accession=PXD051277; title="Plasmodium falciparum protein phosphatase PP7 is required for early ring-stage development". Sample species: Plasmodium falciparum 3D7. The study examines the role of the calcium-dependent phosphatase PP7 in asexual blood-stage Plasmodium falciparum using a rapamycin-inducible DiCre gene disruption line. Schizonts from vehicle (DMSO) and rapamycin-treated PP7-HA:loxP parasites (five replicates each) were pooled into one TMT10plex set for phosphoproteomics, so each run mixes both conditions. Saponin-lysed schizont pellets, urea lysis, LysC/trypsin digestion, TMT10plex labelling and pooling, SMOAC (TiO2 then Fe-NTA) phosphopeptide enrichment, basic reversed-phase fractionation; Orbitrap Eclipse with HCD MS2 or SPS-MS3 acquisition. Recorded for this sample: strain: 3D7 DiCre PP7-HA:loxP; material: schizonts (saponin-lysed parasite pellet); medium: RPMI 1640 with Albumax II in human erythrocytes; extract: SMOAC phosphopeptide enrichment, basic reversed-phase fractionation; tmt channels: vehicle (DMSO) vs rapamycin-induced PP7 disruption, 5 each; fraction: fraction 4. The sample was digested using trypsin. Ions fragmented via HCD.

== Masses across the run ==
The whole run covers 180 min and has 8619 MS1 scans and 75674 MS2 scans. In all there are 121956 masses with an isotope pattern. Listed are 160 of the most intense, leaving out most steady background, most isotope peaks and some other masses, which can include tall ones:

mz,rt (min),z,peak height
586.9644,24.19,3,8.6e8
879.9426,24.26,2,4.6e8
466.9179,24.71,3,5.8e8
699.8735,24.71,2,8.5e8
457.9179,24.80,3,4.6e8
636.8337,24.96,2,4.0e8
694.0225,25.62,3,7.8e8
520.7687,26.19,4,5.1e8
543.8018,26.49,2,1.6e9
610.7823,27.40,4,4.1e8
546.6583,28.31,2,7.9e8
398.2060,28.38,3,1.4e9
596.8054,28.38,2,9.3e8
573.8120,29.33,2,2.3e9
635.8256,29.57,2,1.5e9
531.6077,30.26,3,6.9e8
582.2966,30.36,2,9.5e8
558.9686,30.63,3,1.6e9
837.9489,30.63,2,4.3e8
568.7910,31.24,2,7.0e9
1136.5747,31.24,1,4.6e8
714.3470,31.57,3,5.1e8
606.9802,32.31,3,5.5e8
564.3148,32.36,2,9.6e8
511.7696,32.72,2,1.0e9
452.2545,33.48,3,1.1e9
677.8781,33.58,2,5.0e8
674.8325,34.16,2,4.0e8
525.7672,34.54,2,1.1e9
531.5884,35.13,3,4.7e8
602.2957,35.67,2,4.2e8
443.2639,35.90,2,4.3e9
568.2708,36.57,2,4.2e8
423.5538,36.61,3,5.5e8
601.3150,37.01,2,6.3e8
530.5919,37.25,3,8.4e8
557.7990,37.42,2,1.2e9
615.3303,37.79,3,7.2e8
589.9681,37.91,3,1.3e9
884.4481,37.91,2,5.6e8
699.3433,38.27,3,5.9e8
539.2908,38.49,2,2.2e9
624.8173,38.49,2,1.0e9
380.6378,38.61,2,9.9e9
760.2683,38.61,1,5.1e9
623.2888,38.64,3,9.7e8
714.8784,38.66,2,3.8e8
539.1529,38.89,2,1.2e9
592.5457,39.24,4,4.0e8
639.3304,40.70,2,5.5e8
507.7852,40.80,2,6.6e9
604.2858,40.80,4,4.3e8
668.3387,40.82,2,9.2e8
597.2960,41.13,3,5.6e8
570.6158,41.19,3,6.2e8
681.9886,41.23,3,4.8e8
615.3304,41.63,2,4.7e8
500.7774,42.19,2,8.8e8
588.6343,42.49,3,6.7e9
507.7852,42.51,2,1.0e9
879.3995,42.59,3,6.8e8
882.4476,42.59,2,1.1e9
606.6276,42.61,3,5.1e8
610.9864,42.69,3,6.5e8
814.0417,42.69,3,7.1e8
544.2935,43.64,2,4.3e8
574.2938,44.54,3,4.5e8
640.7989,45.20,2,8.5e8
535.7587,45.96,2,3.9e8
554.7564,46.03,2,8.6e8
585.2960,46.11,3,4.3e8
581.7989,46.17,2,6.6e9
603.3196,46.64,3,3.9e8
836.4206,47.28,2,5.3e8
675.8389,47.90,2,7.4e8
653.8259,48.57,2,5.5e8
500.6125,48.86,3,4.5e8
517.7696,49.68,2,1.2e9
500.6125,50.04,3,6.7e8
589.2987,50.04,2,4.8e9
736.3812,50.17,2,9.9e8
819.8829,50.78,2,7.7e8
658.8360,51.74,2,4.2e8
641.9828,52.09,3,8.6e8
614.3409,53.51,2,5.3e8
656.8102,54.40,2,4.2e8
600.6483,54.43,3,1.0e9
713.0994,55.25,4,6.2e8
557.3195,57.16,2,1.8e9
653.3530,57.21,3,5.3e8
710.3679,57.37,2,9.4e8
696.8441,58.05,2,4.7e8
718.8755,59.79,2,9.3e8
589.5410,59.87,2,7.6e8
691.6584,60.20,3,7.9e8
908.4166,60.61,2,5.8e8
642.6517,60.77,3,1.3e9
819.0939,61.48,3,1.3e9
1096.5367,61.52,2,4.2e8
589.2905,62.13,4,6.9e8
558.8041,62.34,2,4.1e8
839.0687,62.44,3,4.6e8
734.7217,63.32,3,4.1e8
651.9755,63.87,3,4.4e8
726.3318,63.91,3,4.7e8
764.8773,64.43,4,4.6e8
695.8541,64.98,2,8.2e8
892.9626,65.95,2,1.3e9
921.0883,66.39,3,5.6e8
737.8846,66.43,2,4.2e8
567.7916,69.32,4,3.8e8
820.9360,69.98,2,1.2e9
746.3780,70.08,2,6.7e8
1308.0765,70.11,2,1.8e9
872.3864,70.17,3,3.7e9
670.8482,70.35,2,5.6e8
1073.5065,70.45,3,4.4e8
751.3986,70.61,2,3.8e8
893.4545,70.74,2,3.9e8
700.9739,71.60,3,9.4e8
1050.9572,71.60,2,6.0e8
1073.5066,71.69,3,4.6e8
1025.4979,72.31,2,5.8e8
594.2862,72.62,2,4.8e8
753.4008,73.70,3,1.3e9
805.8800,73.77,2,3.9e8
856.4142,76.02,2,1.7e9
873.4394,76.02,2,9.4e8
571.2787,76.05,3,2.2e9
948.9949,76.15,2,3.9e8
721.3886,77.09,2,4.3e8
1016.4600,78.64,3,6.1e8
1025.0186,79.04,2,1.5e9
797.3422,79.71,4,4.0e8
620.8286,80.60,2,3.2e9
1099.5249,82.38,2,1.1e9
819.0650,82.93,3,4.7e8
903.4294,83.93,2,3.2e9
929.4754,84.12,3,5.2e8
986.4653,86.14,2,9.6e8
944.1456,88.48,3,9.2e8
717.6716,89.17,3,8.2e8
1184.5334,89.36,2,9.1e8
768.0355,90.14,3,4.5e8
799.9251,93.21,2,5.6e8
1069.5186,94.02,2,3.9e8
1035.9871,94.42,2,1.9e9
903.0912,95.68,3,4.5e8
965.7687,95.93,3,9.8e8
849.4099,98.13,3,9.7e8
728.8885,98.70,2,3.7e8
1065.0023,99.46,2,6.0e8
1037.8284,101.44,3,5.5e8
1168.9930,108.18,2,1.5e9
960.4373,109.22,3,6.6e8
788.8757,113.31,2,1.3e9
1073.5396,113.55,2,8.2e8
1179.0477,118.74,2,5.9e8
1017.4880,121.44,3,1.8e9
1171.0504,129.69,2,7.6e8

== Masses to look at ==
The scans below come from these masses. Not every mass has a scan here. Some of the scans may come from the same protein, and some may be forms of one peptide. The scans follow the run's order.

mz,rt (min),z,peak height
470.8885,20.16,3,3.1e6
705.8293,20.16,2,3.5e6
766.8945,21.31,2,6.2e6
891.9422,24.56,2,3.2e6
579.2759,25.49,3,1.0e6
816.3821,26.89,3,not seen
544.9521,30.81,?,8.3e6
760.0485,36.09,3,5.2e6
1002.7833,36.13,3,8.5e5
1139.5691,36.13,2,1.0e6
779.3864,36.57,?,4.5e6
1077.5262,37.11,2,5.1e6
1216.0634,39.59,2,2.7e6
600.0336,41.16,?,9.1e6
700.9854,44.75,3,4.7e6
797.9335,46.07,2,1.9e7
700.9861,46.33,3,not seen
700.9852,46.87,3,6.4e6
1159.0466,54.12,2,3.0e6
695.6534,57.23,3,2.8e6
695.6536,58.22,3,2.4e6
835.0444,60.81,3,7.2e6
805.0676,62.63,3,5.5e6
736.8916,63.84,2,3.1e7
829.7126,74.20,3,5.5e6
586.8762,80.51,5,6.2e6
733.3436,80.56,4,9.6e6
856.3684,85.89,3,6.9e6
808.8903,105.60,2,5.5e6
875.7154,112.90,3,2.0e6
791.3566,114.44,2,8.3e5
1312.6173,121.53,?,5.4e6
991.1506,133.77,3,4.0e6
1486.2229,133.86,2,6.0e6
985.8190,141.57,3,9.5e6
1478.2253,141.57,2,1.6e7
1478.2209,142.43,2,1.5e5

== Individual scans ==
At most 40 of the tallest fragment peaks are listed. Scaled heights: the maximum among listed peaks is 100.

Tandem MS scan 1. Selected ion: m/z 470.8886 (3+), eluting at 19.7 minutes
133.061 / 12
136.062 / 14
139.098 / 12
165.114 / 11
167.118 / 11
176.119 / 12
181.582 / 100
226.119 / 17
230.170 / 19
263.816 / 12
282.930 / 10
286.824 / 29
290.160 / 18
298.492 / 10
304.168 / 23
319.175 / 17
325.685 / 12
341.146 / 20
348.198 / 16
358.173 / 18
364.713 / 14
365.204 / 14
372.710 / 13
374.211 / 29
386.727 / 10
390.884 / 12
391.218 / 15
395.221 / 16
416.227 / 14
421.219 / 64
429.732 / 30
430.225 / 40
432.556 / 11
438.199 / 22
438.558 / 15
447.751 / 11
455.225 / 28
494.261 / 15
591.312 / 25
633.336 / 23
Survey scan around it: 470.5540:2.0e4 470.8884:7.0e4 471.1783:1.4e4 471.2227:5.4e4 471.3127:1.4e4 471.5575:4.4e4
Matched peaks:
429.732,b5-H3PO4(2+)
455.225,y4
633.336,b3
438.199,y4-NH3
341.146,y3-NH3
230.170,whole tag
358.173,y3
395.221,b4(2+)
133.061,y1
Best candidate: (tmt)-C(cam)SRRS(ph)PPQN, probability 0.98
From: Protein kinase 2 (PF3D7_1238900, Q8I534)

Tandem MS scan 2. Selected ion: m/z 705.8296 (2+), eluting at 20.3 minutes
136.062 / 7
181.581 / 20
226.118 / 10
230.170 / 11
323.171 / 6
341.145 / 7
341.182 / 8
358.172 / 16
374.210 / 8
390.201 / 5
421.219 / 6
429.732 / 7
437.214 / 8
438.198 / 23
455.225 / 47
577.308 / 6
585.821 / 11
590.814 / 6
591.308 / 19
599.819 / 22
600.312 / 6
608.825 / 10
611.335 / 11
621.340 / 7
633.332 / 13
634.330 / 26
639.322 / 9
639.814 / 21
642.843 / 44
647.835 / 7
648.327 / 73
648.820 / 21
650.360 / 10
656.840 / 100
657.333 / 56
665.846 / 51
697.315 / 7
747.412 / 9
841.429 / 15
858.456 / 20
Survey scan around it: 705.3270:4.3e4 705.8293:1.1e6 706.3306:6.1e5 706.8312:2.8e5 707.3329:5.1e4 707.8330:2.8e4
Same neutral mass as scan 1, in a different charge state. The peaks in common include scan 1's b3, y3 and y4.
Matched peaks:
656.840,p-H3PO4(2+)
455.225,y4
438.198,y4-NH3
858.456,b5-H3PO4
358.172,y3
633.332,b3
230.170,whole tag
437.214,y4-H2O
429.732,b5-H3PO4(2+)
341.145,y3-NH3
697.315,p-NH3(2+)
590.814,b8-H3PO4(2+)
323.171,internal PPQ
390.201,b1
Best candidate: (tmt)-C(cam)SRRS(ph)PPQN, probability 0.98
From: Protein kinase 2 (PF3D7_1238900, Q8I534)

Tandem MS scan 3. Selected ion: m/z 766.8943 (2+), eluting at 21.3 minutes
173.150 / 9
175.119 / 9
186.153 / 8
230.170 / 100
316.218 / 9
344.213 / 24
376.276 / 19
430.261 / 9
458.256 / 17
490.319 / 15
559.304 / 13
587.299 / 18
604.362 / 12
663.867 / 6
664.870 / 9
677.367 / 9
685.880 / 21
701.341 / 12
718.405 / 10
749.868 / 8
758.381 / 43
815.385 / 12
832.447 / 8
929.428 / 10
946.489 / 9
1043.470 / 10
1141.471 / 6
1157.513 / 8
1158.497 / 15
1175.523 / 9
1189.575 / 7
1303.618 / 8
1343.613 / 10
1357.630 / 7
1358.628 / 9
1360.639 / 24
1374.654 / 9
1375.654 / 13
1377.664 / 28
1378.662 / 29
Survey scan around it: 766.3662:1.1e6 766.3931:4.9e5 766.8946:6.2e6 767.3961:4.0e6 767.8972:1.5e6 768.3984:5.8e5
Matched peaks:
230.170,whole tag
758.381,p-NH3(2+)
344.213,b1
376.276,y1
587.299,b3
458.256,b2
490.319,y2
559.304,a3
604.362,y3
701.341,b4
815.385,b5
718.405,y4
1043.470,b7
929.428,b6
946.489,y6
316.218,a1
430.261,a2
1157.513,b8
832.447,y5
1189.575,y8
Best candidate: (tmt)-NNENNNNNK(tmt), probability 0.98
From: PHAX domain-containing protein, putative (PF3D7_1021900, Q8IJI4)

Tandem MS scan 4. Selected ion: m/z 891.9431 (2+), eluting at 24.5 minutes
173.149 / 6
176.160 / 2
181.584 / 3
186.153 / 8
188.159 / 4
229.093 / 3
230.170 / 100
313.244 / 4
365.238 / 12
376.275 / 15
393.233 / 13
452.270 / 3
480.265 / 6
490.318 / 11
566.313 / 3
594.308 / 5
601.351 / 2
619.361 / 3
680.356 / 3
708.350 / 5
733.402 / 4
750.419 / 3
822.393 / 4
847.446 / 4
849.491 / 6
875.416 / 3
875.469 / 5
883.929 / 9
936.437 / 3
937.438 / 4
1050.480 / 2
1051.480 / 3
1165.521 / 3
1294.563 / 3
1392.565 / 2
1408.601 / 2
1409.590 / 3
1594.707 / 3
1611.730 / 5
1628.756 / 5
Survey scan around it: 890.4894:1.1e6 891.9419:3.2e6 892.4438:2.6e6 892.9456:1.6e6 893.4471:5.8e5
Matched peaks:
230.170,whole tag
376.275,y1
393.233,b1
365.238,a1
490.318,y2
480.265,b2
708.350,b4
594.308,b3
822.393,b5
733.402,y4
937.438,b6+i
847.446,y5
619.361,y3
936.437,b6
452.270,a2
566.313,a3
680.356,a4
601.351,y3-H2O
1050.480,b7
Best candidate: (tmt)-YSNNNNNNENK(tmt), probability 0.99
From: PHAX domain-containing protein, putative (PF3D7_1021900, Q8IJI4)

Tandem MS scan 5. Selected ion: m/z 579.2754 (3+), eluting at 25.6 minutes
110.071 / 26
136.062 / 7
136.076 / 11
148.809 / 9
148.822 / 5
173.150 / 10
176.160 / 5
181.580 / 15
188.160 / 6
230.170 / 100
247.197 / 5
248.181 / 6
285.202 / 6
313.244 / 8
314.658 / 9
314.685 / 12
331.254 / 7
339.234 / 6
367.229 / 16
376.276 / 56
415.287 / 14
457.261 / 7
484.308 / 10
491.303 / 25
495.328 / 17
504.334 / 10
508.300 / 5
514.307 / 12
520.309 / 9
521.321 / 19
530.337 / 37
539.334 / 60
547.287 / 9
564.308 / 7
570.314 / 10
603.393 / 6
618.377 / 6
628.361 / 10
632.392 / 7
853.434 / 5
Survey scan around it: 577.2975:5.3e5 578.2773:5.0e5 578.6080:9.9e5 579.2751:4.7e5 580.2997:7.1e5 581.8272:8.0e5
Matched peaks:
230.170,whole tag
376.276,y1
110.071,imm(H)
367.229,b1
136.076,imm(Y)
504.334,y2
314.658,b3(2+)
564.308,b3-CH4SO
618.377,y3
339.234,a1
Best candidate: (tmt)-HM(ox)NY(ph)GSTNQK(tmt) via the M+2 peak, probability 0.25; alternatively (tmt)-HM(ox)NYGST(ph)NQK(tmt) via the M+2 peak, probability 0.10; alternatively (tmt)-HM(ox)NYGS(ph)TNQK(tmt) via the M+2 peak, probability 0.10
Same sequence; the site is what is uncertain.
From: PHAX domain-containing protein, putative (PF3D7_1021900, Q8IJI4), if the peptide is right

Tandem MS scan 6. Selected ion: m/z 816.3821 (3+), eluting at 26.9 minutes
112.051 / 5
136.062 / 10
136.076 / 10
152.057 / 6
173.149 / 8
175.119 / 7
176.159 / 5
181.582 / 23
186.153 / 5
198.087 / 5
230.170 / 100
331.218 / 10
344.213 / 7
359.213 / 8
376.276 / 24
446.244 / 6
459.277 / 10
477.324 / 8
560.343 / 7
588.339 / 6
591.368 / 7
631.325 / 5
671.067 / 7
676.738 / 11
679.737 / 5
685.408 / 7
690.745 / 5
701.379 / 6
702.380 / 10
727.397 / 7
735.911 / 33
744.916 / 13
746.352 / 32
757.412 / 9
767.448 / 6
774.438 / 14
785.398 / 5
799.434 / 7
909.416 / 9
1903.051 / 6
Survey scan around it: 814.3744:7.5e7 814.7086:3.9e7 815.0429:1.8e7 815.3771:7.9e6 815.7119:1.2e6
Matched peaks:
230.170,whole tag
746.352,b5
376.276,y1
331.218,a1
136.076,imm(Y)
909.416,b6
359.213,b1
477.324,y2
591.368,y3
446.244,b2
631.325,b4
Best candidate: (tmt)-ESANDYTNDNQM(ox)NNNTK(tmt), probability 0.90
From: PHAX domain-containing protein, putative (PF3D7_1021900, Q8IJI4)

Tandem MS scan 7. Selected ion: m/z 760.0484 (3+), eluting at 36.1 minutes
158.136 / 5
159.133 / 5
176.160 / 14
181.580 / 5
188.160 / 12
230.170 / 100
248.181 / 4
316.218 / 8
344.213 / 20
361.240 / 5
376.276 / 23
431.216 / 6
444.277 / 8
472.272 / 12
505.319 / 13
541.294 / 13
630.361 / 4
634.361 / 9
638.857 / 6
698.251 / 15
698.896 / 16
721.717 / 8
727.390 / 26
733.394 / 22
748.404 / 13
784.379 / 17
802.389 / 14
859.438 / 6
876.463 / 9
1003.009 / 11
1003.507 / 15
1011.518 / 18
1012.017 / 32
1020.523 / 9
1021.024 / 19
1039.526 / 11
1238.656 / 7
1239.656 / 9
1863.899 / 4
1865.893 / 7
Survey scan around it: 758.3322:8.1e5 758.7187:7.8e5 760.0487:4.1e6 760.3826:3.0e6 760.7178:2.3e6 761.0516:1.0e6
Matched peaks:
230.170,whole tag
727.390,p-H3PO4(3+)
376.276,y1
344.213,b1
784.379,b5-H3PO4
698.896,y7(2+)
505.319,y2
748.404,y4
541.294,b3-H3PO4
472.272,b2
1039.526,y6
634.361,y3
876.463,y5
316.218,a1
444.277,a2
859.438,y5-NH3
Best candidate: (tmt)-NQS(ph)QDK(tmt)YQNEEK(tmt), probability 0.99
From: U4/U6.U5 small nuclear ribonucleoprotein, putative (PF3D7_0818000, C0H4V5)

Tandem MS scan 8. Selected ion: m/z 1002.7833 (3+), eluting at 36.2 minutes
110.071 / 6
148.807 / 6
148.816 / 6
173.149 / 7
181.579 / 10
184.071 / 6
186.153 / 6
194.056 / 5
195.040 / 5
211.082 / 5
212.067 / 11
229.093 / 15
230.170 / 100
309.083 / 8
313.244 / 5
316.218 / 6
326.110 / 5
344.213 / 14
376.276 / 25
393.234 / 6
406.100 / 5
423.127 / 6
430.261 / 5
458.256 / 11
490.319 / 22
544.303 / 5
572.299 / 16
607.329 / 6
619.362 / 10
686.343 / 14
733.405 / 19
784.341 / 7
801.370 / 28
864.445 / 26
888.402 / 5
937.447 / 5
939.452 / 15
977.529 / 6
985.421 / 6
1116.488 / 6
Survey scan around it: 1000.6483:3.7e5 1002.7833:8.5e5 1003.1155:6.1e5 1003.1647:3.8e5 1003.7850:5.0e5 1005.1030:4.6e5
Matched peaks:
230.170,whole tag
801.370,b5
864.445,y5
376.276,y1
490.319,y2
733.405,y4
572.299,b3
229.093,internal NN
344.213,b1
686.343,b4
458.256,b2
619.362,y3
784.341,b5-NH3
1116.488,b8
985.421,b7-NH3
316.218,a1
977.529,y6
888.402,b6
430.261,a2
544.303,a3
Best candidate: (tmt)-NNNNDSNNNNDNNNNNIMNENK(tmt), probability 0.99
From: PHAX domain-containing protein, putative (PF3D7_1021900, Q8IJI4)

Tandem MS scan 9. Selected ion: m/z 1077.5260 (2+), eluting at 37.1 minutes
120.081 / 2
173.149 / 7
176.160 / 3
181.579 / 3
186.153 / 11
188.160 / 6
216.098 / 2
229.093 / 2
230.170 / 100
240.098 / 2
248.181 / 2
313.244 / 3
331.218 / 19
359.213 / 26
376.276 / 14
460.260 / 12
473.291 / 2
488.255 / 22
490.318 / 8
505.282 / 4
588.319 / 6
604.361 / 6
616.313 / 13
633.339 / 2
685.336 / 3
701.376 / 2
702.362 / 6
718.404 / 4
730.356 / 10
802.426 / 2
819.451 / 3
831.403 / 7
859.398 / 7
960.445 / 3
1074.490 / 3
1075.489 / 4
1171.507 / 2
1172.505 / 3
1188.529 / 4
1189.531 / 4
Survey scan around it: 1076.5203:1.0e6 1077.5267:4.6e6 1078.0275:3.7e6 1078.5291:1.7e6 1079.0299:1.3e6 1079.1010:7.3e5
Matched peaks:
230.170,whole tag
359.213,b1
488.255,b2
331.218,a1
376.276,y1
616.313,b3
460.260,a2
730.356,b4
490.318,y2
831.403,a5
859.398,b5
588.319,a3
702.362,a4
604.361,y3
718.404,y4
1189.531,b8+i
1188.529,b8
1074.490,b7
960.445,b6
819.451,y5
1172.505,b8-NH3+i
229.093,internal NN
701.376,y4-NH3
473.291,y2-NH3
1171.507,b8-NH3
120.081,imm(F)
802.426,y5-NH3
216.098,internal TN
Best candidate: (tmt)-EEQNETNNFTNNNK(tmt), probability 0.99
From: PHAX domain-containing protein, putative (PF3D7_1021900, Q8IJI4)

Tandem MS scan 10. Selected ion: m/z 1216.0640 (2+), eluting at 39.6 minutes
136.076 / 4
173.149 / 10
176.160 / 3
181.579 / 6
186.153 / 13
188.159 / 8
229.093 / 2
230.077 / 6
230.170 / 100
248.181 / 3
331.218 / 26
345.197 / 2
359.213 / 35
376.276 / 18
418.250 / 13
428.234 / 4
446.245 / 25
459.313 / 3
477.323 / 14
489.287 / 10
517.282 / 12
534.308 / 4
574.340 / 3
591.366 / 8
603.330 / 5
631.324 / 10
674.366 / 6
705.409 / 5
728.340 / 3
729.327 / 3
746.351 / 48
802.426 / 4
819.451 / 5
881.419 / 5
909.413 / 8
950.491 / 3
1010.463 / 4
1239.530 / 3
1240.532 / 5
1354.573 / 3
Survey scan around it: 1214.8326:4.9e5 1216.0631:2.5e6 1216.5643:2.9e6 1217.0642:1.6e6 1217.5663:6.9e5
Relative to scan 6, this peptide measures about 16.01 Da lighter. Shared peaks include that scan's b1, b2, b4, b5, b6, y1, y2 and y3.
Matched peaks:
230.170,whole tag
746.351,b5
359.213,b1
331.218,a1
446.245,b2
376.276,y1
477.323,y2
418.250,a2
517.282,b3
631.324,b4
489.287,a3
591.366,y3
909.413,b6
230.077,internal ND
705.409,y4
819.451,y5
603.330,a4
881.419,a6
1240.532,b9+i
1010.463,b7
136.076,imm(Y)
428.234,b2-H2O
802.426,y5-NH3
1239.530,b9
728.340,b5-H2O
729.327,b5-NH3
574.340,y3-NH3
459.313,y2-H2O
950.491,y6
229.093,internal NN
Best candidate: (tmt)-ESANDYTNDNQMNNNTK(tmt), probability 0.99
From: PHAX domain-containing protein, putative (PF3D7_1021900, Q8IJI4)

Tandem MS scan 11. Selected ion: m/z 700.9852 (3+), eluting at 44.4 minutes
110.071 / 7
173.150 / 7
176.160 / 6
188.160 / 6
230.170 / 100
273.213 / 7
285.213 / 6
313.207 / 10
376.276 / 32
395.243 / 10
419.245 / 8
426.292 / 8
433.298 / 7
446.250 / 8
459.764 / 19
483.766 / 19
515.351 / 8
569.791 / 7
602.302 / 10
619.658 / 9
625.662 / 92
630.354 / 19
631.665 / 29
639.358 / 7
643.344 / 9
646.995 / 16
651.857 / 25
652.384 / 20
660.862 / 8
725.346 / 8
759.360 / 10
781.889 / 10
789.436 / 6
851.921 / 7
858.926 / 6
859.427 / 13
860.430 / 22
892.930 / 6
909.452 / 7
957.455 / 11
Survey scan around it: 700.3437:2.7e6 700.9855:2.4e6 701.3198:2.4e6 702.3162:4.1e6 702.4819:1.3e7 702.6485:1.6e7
Matched peaks:
230.170,whole tag
376.276,y1
483.766,y6(2+)
419.245,y5(2+)
515.351,y2-NH3
426.292,b2-CH4SO
Best candidate: (tmt)-M(ox)LS(ph)ESM(ox)DESSMRK(tmt), probability 0.45; alternatively (tmt)-M(ox)LSES(ph)M(ox)DESSMRK(tmt), probability 0.40
Same sequence; the site is what is uncertain.
From: PHAX domain-containing protein, putative (PF3D7_1021900, Q8IJI4)

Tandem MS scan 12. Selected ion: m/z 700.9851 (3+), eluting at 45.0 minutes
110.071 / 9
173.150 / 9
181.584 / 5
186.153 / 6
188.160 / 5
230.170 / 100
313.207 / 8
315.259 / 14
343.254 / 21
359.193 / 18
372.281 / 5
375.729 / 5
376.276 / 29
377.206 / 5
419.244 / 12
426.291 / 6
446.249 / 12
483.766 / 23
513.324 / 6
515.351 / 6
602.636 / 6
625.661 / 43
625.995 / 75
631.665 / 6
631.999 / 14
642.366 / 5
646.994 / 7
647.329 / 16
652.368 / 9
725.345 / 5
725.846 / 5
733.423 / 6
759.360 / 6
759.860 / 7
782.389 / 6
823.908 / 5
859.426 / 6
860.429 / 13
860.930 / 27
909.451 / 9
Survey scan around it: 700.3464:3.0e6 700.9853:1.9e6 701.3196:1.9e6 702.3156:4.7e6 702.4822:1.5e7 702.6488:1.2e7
Matched peaks:
230.170,whole tag
376.276,y1
483.766,y6(2+)
419.244,y5(2+)
733.423,y4-NH3
426.291,b2-CH4SO
515.351,y2-NH3
375.729,y4(2+)
377.206,b1
Best candidate: (tmt)-M(ox)LS(ph)ESM(ox)DESSMRK(tmt), probability 0.50; alternatively (tmt)-M(ox)LSES(ph)M(ox)DESSMRK(tmt), probability 0.40
Same sequence; the site is what is uncertain.
From: PHAX domain-containing protein, putative (PF3D7_1021900, Q8IJI4)

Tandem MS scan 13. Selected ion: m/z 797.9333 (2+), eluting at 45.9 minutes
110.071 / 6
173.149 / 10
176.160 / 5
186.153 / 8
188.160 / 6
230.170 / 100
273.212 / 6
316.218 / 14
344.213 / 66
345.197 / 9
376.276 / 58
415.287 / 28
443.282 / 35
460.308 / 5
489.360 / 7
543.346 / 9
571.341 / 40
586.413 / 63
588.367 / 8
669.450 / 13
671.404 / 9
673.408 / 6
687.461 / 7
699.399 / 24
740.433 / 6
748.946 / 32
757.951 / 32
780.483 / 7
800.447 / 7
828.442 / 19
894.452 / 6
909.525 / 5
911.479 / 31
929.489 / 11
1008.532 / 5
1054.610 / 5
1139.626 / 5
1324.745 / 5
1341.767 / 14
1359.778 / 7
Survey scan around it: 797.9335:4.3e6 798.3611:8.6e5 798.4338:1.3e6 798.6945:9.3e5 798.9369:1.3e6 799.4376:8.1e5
Matched peaks:
230.170,whole tag
344.213,b1
586.413,y3
376.276,y1
571.341,b3
443.282,b2
748.946,p-H3PO4(2+)
911.479,b6-H3PO4
415.287,a2
699.399,b4
828.442,b5
316.218,a1
669.450,y4-H3PO4
543.346,a3
671.404,a4
800.447,a5
489.360,y2
1008.532,b7-H3PO4
1054.610,y7-H3PO4
Best candidate: (tmt)-NVQQET(ph)PIK(tmt), probability 0.99
From: PHAX domain-containing protein, putative (PF3D7_1021900, Q8IJI4)

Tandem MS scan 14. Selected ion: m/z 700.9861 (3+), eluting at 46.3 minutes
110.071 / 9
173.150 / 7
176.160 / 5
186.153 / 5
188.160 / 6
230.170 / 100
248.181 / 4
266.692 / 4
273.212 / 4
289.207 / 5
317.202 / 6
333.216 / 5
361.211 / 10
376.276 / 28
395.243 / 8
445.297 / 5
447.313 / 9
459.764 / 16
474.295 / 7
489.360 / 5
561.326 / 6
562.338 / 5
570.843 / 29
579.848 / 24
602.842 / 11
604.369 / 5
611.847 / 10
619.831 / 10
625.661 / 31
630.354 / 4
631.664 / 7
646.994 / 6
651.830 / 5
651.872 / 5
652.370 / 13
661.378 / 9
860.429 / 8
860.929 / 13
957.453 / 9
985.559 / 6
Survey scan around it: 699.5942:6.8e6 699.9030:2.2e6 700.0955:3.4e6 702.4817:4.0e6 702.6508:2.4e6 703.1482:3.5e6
Matched peaks:
230.170,whole tag
376.276,y1
361.211,b1
474.295,b2
561.326,b3
333.216,a1
266.692,y2(2+)
Best candidate: (tmt)-MLSESM(ox)DESS(ph)M(ox)RK(tmt), probability 0.30; alternatively (tmt)-MLSES(ph)M(ox)DESSM(ox)RK(tmt), probability 0.30; alternatively (tmt)-MLSESM(ox)DES(ph)SM(ox)RK(tmt), probability 0.25
Same sequence; the site is what is uncertain.
From: PHAX domain-containing protein, putative (PF3D7_1021900, Q8IJI4)

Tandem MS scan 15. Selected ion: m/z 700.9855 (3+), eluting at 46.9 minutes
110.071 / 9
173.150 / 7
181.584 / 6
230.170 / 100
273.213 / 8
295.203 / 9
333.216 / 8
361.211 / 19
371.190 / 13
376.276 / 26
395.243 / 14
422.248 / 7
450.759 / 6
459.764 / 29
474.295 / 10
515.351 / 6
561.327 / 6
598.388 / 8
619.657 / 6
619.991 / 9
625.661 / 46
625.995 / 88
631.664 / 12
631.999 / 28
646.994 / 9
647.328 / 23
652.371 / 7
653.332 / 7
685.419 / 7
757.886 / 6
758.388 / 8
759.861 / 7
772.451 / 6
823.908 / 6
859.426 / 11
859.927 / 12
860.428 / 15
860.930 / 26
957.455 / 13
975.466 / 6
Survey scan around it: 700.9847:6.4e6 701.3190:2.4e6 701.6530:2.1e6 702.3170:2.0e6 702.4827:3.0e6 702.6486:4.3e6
Matched peaks:
230.170,whole tag
376.276,y1
361.211,b1
474.295,b2
333.216,a1
515.351,y2-NH3
561.327,b3
Best candidate: (tmt)-MLSES(ph)M(ox)DESSM(ox)RK(tmt), probability 0.35; alternatively (tmt)-MLSESM(ox)DESS(ph)M(ox)RK(tmt), probability 0.25; alternatively (tmt)-MLSESM(ox)DES(ph)SM(ox)RK(tmt), probability 0.20
Same sequence; the site is what is uncertain.
From: PHAX domain-containing protein, putative (PF3D7_1021900, Q8IJI4)

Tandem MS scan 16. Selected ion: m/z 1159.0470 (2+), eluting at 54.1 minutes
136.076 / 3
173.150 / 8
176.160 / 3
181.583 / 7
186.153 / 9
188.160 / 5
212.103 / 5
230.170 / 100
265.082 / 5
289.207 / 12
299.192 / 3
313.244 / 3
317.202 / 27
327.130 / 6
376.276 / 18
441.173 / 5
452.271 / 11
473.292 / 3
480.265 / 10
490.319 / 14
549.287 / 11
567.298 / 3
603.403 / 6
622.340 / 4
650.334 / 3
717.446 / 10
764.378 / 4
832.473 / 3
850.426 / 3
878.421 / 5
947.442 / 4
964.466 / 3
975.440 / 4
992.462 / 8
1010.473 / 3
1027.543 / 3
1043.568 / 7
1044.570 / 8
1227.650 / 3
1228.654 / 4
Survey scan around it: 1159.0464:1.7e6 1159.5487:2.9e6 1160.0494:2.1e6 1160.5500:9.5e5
Matched peaks:
230.170,whole tag
317.202,b1
376.276,y1
490.319,y2
289.207,a1
452.271,a2
549.287,b3-H2O
717.446,y4
480.265,b2
992.462,b7-H3PO4
1044.570,y7+i
1043.568,y7
327.130,internal PND
603.403,y3
878.421,b6-H3PO4
212.103,internal NP
441.173,internal PNDN
764.378,b5-H3PO4
1228.654,y9+i
650.334,b4-H3PO4
473.292,y2-NH3
567.298,b3
1227.650,y9
136.076,imm(Y)
832.473,y5
Best candidate: (tmt)-SYST(ph)NNNPSPNDNLNK(tmt), probability 0.75; alternatively (tmt)-SYS(ph)TNNNPSPNDNLNK(tmt), probability 0.20
Same sequence; the site is what is uncertain.
From: PHAX domain-containing protein, putative (PF3D7_1021900, Q8IJI4)

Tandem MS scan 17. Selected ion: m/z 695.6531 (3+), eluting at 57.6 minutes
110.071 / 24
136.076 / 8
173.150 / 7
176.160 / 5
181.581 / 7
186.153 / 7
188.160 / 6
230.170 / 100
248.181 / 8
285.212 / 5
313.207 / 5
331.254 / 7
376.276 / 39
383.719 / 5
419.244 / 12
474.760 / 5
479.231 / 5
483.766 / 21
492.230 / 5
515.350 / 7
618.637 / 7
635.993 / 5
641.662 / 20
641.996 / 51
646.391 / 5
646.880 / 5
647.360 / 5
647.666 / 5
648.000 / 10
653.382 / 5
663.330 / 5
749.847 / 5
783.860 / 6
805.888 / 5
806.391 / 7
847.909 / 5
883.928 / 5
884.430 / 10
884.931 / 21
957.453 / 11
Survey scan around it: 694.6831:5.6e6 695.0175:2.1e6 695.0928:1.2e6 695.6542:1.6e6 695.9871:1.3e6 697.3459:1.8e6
Matched peaks:
230.170,whole tag
376.276,y1
483.766,y6(2+)
419.244,y5(2+)
806.391,y12-H3PO4(2+)+i
515.350,y2-NH3
474.760,y6-H2O(2+)
646.391,y3-NH3
805.888,y12-H3PO4(2+)
Best candidate: (tmt)-M(ox)LS(ph)ESMDESSMRK(tmt), probability 0.50; alternatively (tmt)-M(ox)LSES(ph)MDESSMRK(tmt), probability 0.35
Same sequence; the site is what is uncertain.
From: PHAX domain-containing protein, putative (PF3D7_1021900, Q8IJI4), if the peptide is right

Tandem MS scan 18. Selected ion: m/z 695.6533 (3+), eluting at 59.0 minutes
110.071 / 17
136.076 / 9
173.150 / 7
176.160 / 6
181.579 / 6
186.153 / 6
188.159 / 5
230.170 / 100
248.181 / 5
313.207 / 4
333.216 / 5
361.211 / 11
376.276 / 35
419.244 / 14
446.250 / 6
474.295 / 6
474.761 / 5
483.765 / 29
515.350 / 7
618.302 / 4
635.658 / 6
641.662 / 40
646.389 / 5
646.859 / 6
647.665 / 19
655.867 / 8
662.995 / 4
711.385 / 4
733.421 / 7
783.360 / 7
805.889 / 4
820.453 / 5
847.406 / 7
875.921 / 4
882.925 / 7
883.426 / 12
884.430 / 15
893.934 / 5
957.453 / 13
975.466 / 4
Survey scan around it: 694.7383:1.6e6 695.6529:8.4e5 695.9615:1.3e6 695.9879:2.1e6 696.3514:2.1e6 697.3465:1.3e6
Matched peaks:
230.170,whole tag
376.276,y1
483.765,y6(2+)
419.244,y5(2+)
361.211,b1
515.350,y2-NH3
733.421,y4-NH3
474.295,b2
333.216,a1
646.389,y3-NH3
474.761,y6-H2O(2+)
820.453,y5-NH3
662.995,p-H3PO4(3+)
Best candidate: (tmt)-MLS(ph)ESM(ox)DESSMRK(tmt), probability 0.50; alternatively (tmt)-MLSES(ph)M(ox)DESSMRK(tmt), probability 0.40
Same sequence; the site is what is uncertain.
From: PHAX domain-containing protein, putative (PF3D7_1021900, Q8IJI4)

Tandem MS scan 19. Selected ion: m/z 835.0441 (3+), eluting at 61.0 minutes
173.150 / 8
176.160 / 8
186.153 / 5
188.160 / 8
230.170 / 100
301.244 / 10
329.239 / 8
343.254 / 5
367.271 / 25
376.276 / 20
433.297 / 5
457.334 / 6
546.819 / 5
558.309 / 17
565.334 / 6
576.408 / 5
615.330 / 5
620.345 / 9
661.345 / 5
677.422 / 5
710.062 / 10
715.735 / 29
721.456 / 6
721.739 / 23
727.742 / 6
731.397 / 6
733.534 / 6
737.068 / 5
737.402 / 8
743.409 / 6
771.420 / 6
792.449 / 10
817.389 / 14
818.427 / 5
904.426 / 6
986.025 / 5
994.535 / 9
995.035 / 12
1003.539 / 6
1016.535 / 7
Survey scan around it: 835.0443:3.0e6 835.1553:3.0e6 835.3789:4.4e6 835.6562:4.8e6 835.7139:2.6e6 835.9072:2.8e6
Matched peaks: no assignments
Best candidate: none found

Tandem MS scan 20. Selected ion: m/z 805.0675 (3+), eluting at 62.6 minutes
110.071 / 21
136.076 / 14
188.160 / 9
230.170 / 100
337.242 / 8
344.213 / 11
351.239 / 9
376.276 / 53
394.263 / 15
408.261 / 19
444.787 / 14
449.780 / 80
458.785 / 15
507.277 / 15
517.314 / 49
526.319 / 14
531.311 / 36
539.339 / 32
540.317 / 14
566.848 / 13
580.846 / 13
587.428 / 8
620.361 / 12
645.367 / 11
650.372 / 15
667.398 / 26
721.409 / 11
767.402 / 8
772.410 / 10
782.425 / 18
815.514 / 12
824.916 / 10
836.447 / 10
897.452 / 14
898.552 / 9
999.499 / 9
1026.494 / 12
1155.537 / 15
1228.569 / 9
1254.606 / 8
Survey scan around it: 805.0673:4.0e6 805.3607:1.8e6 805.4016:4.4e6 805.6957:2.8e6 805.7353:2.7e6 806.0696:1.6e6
Matched peaks:
230.170,whole tag
449.780,b4-H3PO4(2+)
376.276,y1
531.311,b5-H3PO4(2+)
539.339,y2
667.398,y3
408.261,b3(2+)
782.425,y4
650.372,y3-NH3
1155.537,y7
897.452,y5
136.076,imm(Y)
580.846,b6-H3PO4(2+)
815.514,b3
1026.494,y6
645.367,b7-H3PO4(2+)
772.410,p-H3PO4(3+)
824.916,b10-H3PO4(2+)
898.552,b4-H3PO4
351.239,b2(2+)
1254.606,y8
587.428,b1
767.402,b9-H3PO4(2+)
Best candidate: (tmt)-K(tmt)NNT(ph)YVEEDDQYK(tmt), probability 0.99
From: U4/U6.U5 small nuclear ribonucleoprotein, putative (PF3D7_0818000, C0H4V5)

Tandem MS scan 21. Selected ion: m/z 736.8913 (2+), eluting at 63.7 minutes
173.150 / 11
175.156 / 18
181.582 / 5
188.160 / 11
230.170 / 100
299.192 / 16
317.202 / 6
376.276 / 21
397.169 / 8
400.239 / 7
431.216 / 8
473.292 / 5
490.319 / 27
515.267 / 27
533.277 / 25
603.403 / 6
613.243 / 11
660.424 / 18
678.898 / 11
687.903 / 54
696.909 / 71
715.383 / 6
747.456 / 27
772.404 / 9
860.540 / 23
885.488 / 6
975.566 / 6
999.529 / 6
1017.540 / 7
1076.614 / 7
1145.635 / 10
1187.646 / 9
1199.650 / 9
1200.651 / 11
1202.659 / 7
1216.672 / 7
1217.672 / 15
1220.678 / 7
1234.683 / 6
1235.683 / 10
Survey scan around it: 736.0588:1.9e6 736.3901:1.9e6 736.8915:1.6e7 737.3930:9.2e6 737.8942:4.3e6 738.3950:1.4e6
Matched peaks:
230.170,whole tag
687.903,p-H3PO4(2+)
515.267,b3-H3PO4
747.456,y5
490.319,y2
860.540,y6
376.276,y1
660.424,y4
613.243,b3
772.404,b6-H3PO4
397.169,b1
1076.614,y8
400.239,b2-H3PO4
885.488,b7-H3PO4
975.566,y7
603.403,y3
715.383,b5-H3PO4
999.529,b8-H3PO4
473.292,y2-NH3
Best candidate: (tmt)-S(ph)TDISGINK(tmt), probability 0.98
From: U4/U6.U5 small nuclear ribonucleoprotein, putative (PF3D7_0818000, C0H4V5)

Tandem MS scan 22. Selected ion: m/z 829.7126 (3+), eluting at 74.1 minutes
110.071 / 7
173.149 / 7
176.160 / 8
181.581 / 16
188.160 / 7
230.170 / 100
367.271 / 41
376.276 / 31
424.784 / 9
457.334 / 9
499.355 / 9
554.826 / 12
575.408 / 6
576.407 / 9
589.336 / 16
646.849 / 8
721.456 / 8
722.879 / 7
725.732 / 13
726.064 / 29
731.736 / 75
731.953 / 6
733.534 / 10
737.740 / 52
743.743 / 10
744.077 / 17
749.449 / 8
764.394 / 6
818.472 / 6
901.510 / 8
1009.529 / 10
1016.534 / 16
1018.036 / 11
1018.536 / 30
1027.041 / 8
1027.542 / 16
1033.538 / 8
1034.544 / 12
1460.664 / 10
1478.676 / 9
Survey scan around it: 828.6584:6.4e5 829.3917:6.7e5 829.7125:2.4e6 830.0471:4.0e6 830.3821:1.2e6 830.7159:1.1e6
Matched peaks:
230.170,whole tag
367.271,y2(2+)
376.276,y1
589.336,y6-H3PO4(2+)
554.826,y5(2+)
733.534,y2
499.355,b2
424.784,y3(2+)
721.456,a4
646.849,y7-H3PO4(2+)
749.449,b4
818.472,b5-H3PO4
Best candidate: (tmt)-LRSYS(ph)T(ph)DS(ph)MEDK(tmt)K(tmt), probability 0.85; alternatively (tmt)-LRS(ph)YST(ph)DS(ph)MEDK(tmt)K(tmt), probability 0.10
Same sequence; the site is what is uncertain.
From: U4/U6.U5 small nuclear ribonucleoprotein, putative (PF3D7_0818000, C0H4V5)

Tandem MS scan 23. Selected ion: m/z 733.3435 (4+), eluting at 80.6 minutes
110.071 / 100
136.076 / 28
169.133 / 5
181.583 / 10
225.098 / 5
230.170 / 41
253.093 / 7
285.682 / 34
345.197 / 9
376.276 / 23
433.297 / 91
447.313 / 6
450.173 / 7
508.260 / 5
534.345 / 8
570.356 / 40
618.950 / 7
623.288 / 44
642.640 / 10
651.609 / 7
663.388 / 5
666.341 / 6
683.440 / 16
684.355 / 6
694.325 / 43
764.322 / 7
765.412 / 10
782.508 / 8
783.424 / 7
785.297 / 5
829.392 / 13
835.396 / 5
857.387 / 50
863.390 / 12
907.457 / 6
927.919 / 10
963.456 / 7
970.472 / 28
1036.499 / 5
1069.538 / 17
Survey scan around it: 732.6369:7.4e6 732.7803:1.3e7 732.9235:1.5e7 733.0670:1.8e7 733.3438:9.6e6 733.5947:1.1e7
Matched peaks:
110.071,imm(H)
433.297,y2
857.387,b5
623.288,b3
694.325,b4
230.170,whole tag
570.356,y3
285.682,y3(2+)
136.076,imm(Y)
970.472,b6
376.276,y1
1069.538,b7
683.440,y4
829.392,a5
345.197,b1
782.508,y5
253.093,internal HD
225.098,internal HD-CO
508.260,b2
Best candidate: (tmt)-DYDAYLVHS(ph)NEHDT(ph)VVLHGK(tmt), probability 0.99
From: Protein kinase 2 (PF3D7_1238900, Q8I534)

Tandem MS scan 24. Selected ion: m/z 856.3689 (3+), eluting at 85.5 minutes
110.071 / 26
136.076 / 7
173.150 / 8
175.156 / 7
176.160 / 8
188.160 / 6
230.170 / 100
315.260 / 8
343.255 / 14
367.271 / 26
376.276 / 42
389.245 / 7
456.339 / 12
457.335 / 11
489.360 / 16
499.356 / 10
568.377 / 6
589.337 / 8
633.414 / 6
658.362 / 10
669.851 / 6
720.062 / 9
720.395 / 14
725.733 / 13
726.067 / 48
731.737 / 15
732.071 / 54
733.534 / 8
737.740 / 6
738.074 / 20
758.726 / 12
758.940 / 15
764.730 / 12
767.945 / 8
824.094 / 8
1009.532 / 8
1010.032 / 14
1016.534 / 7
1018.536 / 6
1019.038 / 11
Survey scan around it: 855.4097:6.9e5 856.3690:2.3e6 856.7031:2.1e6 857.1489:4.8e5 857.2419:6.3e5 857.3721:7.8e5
Matched peaks:
230.170,whole tag
376.276,y1
367.271,y2(2+)
343.255,b1
499.356,b2
589.337,y6-H3PO4(2+)
315.260,a1
733.534,y2
136.076,imm(Y)
568.377,b3-H3PO4
Best candidate: (tmt)-LRS(ph)YS(ph)T(ph)DS(ph)MEDK(tmt)K(tmt), probability 0.20; alternatively (tmt)-LRS(ph)Y(ph)S(ph)TDS(ph)MEDK(tmt)K(tmt), probability 0.20; alternatively (tmt)-LRS(ph)Y(ph)ST(ph)DS(ph)MEDK(tmt)K(tmt), probability 0.10; alternatively (tmt)-LRSY(ph)S(ph)T(ph)DS(ph)MEDK(tmt)K(tmt), probability 0.05
Same sequence; the site is what is uncertain.
From: U4/U6.U5 small nuclear ribonucleoprotein, putative (PF3D7_0818000, C0H4V5), if the peptide is right

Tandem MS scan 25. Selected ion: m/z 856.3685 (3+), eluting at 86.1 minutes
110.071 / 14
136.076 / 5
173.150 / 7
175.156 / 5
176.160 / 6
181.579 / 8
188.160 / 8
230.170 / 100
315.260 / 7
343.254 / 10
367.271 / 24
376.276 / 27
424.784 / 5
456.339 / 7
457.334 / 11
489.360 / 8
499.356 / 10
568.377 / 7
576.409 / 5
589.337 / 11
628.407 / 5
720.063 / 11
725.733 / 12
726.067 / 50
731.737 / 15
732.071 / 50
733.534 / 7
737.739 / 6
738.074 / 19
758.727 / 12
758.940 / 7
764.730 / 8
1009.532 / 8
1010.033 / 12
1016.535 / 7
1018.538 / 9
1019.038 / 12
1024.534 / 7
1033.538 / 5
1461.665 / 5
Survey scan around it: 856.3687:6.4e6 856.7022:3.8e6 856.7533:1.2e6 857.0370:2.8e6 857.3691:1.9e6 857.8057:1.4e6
Matched peaks:
230.170,whole tag
376.276,y1
367.271,y2(2+)
589.337,y6-H3PO4(2+)
343.254,b1
499.356,b2
568.377,b3-H3PO4
315.260,a1
733.534,y2
424.784,y3(2+)
136.076,imm(Y)
Best candidate: (tmt)-LRS(ph)YS(ph)T(ph)DS(ph)MEDK(tmt)K(tmt), probability 0.35; alternatively (tmt)-LRS(ph)Y(ph)S(ph)TDS(ph)MEDK(tmt)K(tmt), probability 0.30; alternatively (tmt)-LRS(ph)Y(ph)ST(ph)DS(ph)MEDK(tmt)K(tmt), probability 0.20; alternatively (tmt)-LRSY(ph)S(ph)T(ph)DS(ph)MEDK(tmt)K(tmt), probability 0.10
Same sequence; the site is what is uncertain.
From: U4/U6.U5 small nuclear ribonucleoprotein, putative (PF3D7_0818000, C0H4V5)

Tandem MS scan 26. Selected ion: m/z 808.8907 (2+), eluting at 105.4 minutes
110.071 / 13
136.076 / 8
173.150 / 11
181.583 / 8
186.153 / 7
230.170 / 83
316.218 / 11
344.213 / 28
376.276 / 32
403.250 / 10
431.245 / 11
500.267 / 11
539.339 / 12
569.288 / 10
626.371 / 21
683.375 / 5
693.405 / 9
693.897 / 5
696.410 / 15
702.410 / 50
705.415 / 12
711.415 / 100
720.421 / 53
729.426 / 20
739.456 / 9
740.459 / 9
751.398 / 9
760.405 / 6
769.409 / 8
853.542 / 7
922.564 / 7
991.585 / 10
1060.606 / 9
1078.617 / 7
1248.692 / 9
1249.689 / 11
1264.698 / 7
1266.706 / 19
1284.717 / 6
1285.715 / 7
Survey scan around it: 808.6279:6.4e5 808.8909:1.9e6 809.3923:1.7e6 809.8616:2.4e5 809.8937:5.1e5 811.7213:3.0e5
Matched peaks:
230.170,whole tag
376.276,y1
344.213,b1
626.371,y3
539.339,y2
431.245,b2
500.267,b3-H3PO4
316.218,a1
403.250,a2
739.456,y4
136.076,imm(Y)
Best candidate: (tmt)-NSS(ph)S(ph)LLSYK(tmt), probability 0.98
From: Protein kinase 2 (PF3D7_1238900, Q8I534)

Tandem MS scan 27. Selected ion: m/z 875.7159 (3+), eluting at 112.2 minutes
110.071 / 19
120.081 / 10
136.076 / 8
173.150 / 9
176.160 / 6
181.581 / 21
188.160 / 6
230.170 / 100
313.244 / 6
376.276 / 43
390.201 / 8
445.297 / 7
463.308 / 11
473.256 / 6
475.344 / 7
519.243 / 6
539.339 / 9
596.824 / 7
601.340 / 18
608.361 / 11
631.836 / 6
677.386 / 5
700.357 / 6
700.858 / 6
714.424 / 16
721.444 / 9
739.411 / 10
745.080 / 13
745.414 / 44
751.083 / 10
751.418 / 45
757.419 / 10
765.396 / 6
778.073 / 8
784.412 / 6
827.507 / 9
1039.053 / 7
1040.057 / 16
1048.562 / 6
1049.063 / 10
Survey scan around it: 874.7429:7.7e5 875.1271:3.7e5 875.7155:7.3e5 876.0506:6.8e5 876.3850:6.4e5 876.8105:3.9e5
Matched peaks:
230.170,whole tag
376.276,y1
608.361,y3-H3PO4
539.339,y2
721.444,y4-H3PO4
136.076,imm(Y)
390.201,b1
596.824,b6(2+)
519.243,b2
Best candidate: (tmt)-C(cam)ETTK(tmt)NS(ph)S(ph)S(ph)LLS(ph)YK(tmt), probability 0.45; alternatively (tmt)-C(cam)ET(ph)TK(tmt)NSS(ph)S(ph)LLS(ph)YK(tmt), probability 0.05; alternatively (tmt)-C(cam)ET(ph)TK(tmt)NS(ph)S(ph)SLLS(ph)YK(tmt), probability 0.05; alternatively (tmt)-C(cam)ET(ph)TK(tmt)NS(ph)SS(ph)LLS(ph)YK(tmt), probability 0.05
Same sequence; the site is what is uncertain.
From: Protein kinase 2 (PF3D7_1238900, Q8I534), if the peptide is right

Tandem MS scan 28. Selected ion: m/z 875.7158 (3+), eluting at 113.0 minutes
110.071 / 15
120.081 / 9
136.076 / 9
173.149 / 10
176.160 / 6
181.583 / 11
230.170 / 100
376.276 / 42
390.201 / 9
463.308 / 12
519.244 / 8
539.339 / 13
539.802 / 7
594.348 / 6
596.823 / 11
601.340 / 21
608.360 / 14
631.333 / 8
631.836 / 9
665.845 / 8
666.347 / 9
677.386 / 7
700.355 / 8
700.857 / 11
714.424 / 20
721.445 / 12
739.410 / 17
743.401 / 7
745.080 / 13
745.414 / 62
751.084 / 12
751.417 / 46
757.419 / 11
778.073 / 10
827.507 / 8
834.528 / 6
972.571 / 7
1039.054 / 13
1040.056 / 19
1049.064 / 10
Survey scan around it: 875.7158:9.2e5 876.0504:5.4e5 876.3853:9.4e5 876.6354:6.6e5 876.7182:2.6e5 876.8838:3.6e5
Matched peaks:
230.170,whole tag
376.276,y1
608.360,y3-H3PO4
539.339,y2
721.445,y4-H3PO4
596.823,b6(2+)
631.836,b7-H3PO4(2+)+i
390.201,b1
136.076,imm(Y)
519.244,b2
631.333,b7-H3PO4(2+)
539.802,b5(2+)
834.528,y5-H3PO4
Best candidate: (tmt)-C(cam)ETTK(tmt)NS(ph)S(ph)S(ph)LLS(ph)YK(tmt), probability 0.95
From: Protein kinase 2 (PF3D7_1238900, Q8I534)

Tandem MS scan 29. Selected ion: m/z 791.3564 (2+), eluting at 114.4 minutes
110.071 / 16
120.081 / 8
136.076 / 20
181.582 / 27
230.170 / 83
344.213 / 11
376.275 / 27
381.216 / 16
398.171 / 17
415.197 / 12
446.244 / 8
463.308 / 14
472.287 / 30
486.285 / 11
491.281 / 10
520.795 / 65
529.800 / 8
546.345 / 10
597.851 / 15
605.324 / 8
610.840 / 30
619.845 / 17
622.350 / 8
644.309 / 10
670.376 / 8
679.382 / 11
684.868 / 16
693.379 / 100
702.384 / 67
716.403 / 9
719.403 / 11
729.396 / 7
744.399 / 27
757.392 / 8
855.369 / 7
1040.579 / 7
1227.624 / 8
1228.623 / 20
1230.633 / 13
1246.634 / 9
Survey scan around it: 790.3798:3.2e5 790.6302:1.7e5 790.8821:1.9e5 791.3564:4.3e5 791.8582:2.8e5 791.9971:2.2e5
Matched peaks:
230.170,whole tag
520.795,b8-H3PO4(2+)
744.399,b5-NH3
381.216,b5(2+)
486.285,b7(2+)
344.213,b2
491.281,b3
120.081,imm(F)
605.324,b4
1040.579,b8-H3PO4
Best candidate: (tmt)-GGFNRPLS(ph)PT(ph)F, probability 0.99
From: U4/U6.U5 small nuclear ribonucleoprotein, putative (PF3D7_0818000, C0H4V5)

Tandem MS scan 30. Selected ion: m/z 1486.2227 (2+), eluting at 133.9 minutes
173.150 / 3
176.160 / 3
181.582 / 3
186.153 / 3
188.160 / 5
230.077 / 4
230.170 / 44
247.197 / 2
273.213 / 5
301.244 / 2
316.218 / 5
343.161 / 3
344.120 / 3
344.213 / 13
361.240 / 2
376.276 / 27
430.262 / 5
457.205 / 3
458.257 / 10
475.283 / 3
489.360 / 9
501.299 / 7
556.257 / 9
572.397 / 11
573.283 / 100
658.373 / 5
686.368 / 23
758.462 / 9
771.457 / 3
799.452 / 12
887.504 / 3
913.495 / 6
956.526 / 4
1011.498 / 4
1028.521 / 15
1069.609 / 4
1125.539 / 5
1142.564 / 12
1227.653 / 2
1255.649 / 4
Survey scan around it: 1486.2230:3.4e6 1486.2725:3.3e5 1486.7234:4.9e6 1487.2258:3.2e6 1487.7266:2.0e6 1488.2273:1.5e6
Matched peaks:
573.283,b3
230.170,whole tag
376.276,y1
686.368,b4
1028.521,b7
344.213,b1
799.452,b5
1142.564,b8
572.397,y3-CH4SO
458.257,b2
489.360,y2
758.462,y5-CH4SO
556.257,b3-NH3
913.495,b6
658.373,a4
1125.539,b8-NH3
316.218,a1
430.262,a2
230.077,internal ND
1011.498,b7-NH3
1255.649,b9
771.457,a5
887.504,y6-CH4SO
343.161,internal NDI
344.120,internal NDN
457.205,internal LNDN
1227.653,a9
Best candidate: (tmt)-NNDILNDNILNEELS(ph)EGEM(ox)IK(tmt), probability 0.99
From: U4/U6.U5 small nuclear ribonucleoprotein, putative (PF3D7_0818000, C0H4V5)

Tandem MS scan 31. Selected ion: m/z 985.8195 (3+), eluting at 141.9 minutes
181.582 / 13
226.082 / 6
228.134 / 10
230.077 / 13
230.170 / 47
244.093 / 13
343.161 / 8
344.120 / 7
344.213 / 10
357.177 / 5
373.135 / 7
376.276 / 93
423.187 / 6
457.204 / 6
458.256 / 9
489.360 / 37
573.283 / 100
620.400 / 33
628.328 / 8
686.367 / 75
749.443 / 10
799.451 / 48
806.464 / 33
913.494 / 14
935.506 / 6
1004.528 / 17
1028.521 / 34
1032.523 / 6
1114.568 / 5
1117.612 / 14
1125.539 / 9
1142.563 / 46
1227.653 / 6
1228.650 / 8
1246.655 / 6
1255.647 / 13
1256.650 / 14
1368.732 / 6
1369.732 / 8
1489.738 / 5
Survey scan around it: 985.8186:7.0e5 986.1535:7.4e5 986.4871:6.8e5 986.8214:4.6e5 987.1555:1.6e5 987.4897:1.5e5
Compared with scan 30, this peptide measures about 15.99 Da lighter. The peaks in common include that scan's b4, b5, b6, b7, b8, b9, y1 and y2.
Matched peaks:
573.283,b3
376.276,y1
686.367,b4
799.451,b5
230.170,whole tag
1142.563,b8
489.360,y2
1028.521,b7
806.464,y5
620.400,y3
1004.528,y7-H3PO4
1256.650,b9+i
1117.612,y8-H3PO4
913.494,b6
1255.647,b9
230.077,internal ND
244.093,internal NE
749.443,y4
344.213,b1
228.134,internal LN
1125.539,b8-NH3
458.256,b2
343.161,internal NDI
1369.732,b10+i
1228.650,a9+i
373.135,internal NEE
344.120,internal NDN
935.506,y6
1246.655,y9-H3PO4
1227.653,a9
457.204,internal LNDN
1368.732,b10
226.082,internal NE-H2O
357.177,internal LNE
1489.738,y11-H3PO4
1114.568,a8
Best candidate: (tmt)-NNDILNDNILNEELS(ph)EGEMIK(tmt), probability 0.99
From: U4/U6.U5 small nuclear ribonucleoprotein, putative (PF3D7_0818000, C0H4V5)

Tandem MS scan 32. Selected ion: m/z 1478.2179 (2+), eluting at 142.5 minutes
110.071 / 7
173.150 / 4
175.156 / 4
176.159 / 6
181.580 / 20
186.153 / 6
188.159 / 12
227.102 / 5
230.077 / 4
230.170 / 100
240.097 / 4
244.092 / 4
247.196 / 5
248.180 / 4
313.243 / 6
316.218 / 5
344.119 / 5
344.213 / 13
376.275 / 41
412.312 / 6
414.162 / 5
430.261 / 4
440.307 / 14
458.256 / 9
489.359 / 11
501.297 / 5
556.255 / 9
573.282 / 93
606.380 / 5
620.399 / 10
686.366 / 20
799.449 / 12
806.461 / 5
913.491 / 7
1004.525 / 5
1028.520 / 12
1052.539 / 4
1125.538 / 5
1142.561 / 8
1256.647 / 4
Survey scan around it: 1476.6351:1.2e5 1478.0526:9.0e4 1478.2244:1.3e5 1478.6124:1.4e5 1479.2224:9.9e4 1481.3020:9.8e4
Same neutral mass as scan 31, in a different charge state. Recurring here: scan 31's b5, b6, b7, b8, y1, y2, y3 and y5.
Matched peaks:
230.170,whole tag
573.282,b3
376.275,y1
686.366,b4
344.213,b1
1028.520,b7
799.449,b5
489.359,y2
620.399,y3
556.255,b3-NH3
458.256,b2
1142.561,b8
913.491,b6
806.461,y5
316.218,a1
1004.525,y7-H3PO4
344.119,internal NDN
1125.538,b8-NH3
244.092,internal NE
430.261,a2
230.077,internal ND
Best candidate: (tmt)-NNDILNDNILNEELS(ph)EGEMIK(tmt), probability 0.99
From: U4/U6.U5 small nuclear ribonucleoprotein, putative (PF3D7_0818000, C0H4V5)

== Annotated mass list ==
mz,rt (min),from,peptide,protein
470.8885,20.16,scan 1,(tmt)-C(cam)SRRS(ph)PPQN,Protein kinase 2 (Q8I534)
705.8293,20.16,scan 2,(tmt)-C(cam)SRRS(ph)PPQN,Protein kinase 2 (Q8I534)
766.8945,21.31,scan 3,(tmt)-NNENNNNNK(tmt),"PHAX domain-containing protein, putative (Q8IJI4)"
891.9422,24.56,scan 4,(tmt)-YSNNNNNNENK(tmt),"PHAX domain-containing protein, putative (Q8IJI4)"
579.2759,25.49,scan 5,(tmt)-HM(ox)NY(ph)GSTNQK(tmt) via the M+2 peak (only a guess),"PHAX domain-containing protein, putative (Q8IJI4), if the peptide is right"
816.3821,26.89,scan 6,(tmt)-ESANDYTNDNQM(ox)NNNTK(tmt),"PHAX domain-containing protein, putative (Q8IJI4)"
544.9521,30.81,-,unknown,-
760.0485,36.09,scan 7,(tmt)-NQS(ph)QDK(tmt)YQNEEK(tmt),"U4/U6.U5 small nuclear ribonucleoprotein, putative (C0H4V5)"
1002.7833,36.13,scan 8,(tmt)-NNNNDSNNNNDNNNNNIMNENK(tmt),"PHAX domain-containing protein, putative (Q8IJI4)"
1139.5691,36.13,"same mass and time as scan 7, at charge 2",(tmt)-NQS(ph)QDK(tmt)YQNEEK(tmt),"U4/U6.U5 small nuclear ribonucleoprotein, putative (C0H4V5)"
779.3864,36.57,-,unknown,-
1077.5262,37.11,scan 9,(tmt)-EEQNETNNFTNNNK(tmt),"PHAX domain-containing protein, putative (Q8IJI4)"
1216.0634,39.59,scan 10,(tmt)-ESANDYTNDNQMNNNTK(tmt),"PHAX domain-containing protein, putative (Q8IJI4)"
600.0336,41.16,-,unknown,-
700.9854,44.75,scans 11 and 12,(tmt)-M(ox)LS(ph)ESM(ox)DESSMRK(tmt) (site uncertain),"PHAX domain-containing protein, putative (Q8IJI4)"
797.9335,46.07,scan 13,(tmt)-NVQQET(ph)PIK(tmt),"PHAX domain-containing protein, putative (Q8IJI4)"
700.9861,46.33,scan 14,(tmt)-MLSESM(ox)DESS(ph)M(ox)RK(tmt) (site uncertain),"PHAX domain-containing protein, putative (Q8IJI4)"
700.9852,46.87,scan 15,(tmt)-MLSES(ph)M(ox)DESSM(ox)RK(tmt) (site uncertain),"PHAX domain-containing protein, putative (Q8IJI4)"
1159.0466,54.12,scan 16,(tmt)-SYST(ph)NNNPSPNDNLNK(tmt) (site uncertain),"PHAX domain-containing protein, putative (Q8IJI4)"
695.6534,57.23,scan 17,(tmt)-M(ox)LS(ph)ESMDESSMRK(tmt) (only a guess),"PHAX domain-containing protein, putative (Q8IJI4), if the peptide is right"
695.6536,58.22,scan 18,(tmt)-MLS(ph)ESM(ox)DESSMRK(tmt) (site uncertain),"PHAX domain-containing protein, putative (Q8IJI4)"
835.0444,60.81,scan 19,unknown,-
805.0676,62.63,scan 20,(tmt)-K(tmt)NNT(ph)YVEEDDQYK(tmt),"U4/U6.U5 small nuclear ribonucleoprotein, putative (C0H4V5)"
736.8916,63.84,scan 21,(tmt)-S(ph)TDISGINK(tmt),"U4/U6.U5 small nuclear ribonucleoprotein, putative (C0H4V5)"
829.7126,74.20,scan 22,(tmt)-LRSYS(ph)T(ph)DS(ph)MEDK(tmt)K(tmt) (site uncertain),"U4/U6.U5 small nuclear ribonucleoprotein, putative (C0H4V5)"
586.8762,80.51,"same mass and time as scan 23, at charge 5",(tmt)-DYDAYLVHS(ph)NEHDT(ph)VVLHGK(tmt),Protein kinase 2 (Q8I534)
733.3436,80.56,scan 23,(tmt)-DYDAYLVHS(ph)NEHDT(ph)VVLHGK(tmt),Protein kinase 2 (Q8I534)
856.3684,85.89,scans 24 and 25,(tmt)-LRS(ph)YS(ph)T(ph)DS(ph)MEDK(tmt)K(tmt) (site uncertain),"U4/U6.U5 small nuclear ribonucleoprotein, putative (C0H4V5)"
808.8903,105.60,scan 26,(tmt)-NSS(ph)S(ph)LLSYK(tmt),Protein kinase 2 (Q8I534)
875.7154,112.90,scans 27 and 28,(tmt)-C(cam)ETTK(tmt)NS(ph)S(ph)S(ph)LLS(ph)YK(tmt),Protein kinase 2 (Q8I534)
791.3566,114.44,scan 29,(tmt)-GGFNRPLS(ph)PT(ph)F,"U4/U6.U5 small nuclear ribonucleoprotein, putative (C0H4V5)"
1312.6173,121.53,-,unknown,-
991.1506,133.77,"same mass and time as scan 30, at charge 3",(tmt)-NNDILNDNILNEELS(ph)EGEM(ox)IK(tmt),"U4/U6.U5 small nuclear ribonucleoprotein, putative (C0H4V5)"
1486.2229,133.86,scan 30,(tmt)-NNDILNDNILNEELS(ph)EGEM(ox)IK(tmt),"U4/U6.U5 small nuclear ribonucleoprotein, putative (C0H4V5)"
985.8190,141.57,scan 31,(tmt)-NNDILNDNILNEELS(ph)EGEMIK(tmt),"U4/U6.U5 small nuclear ribonucleoprotein, putative (C0H4V5)"
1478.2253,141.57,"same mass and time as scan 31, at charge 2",(tmt)-NNDILNDNILNEELS(ph)EGEMIK(tmt),"U4/U6.U5 small nuclear ribonucleoprotein, putative (C0H4V5)"
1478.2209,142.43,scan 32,(tmt)-NNDILNDNILNEELS(ph)EGEMIK(tmt),"U4/U6.U5 small nuclear ribonucleoprotein, putative (C0H4V5)"

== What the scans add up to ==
- Scans 1, 2, 23, 26 and 28: 4 peptides of Protein kinase 2 (PF3D7_1238900, Q8I534). These scans cover residues 467-509 of its 509 residues. Scan 27 may belong here too.
- Scans 3, 4, 6, 8, 9, 10, 11, 12, 13, 14, 15, 16 and 18: 8 peptides of PHAX domain-containing protein, putative (PF3D7_1021900, Q8IJI4). These scans cover residues 275-291, 563-578, 592-613, 1011-1019, 1104-1117, 1272-1284, 1880-1890 and 1896-1904 of its 2290 residues. Scans 5 and 17 may belong here too.
- Scans 7, 20, 21, 22, 25, 29, 30, 31 and 32: 6 peptides of U4/U6.U5 small nuclear ribonucleoprotein, putative (PF3D7_0818000, C0H4V5). These scans cover residues 211-223, 244-256, 290-322, 340-348 and 362-372 of its 372 residues. Scan 24 may belong here too.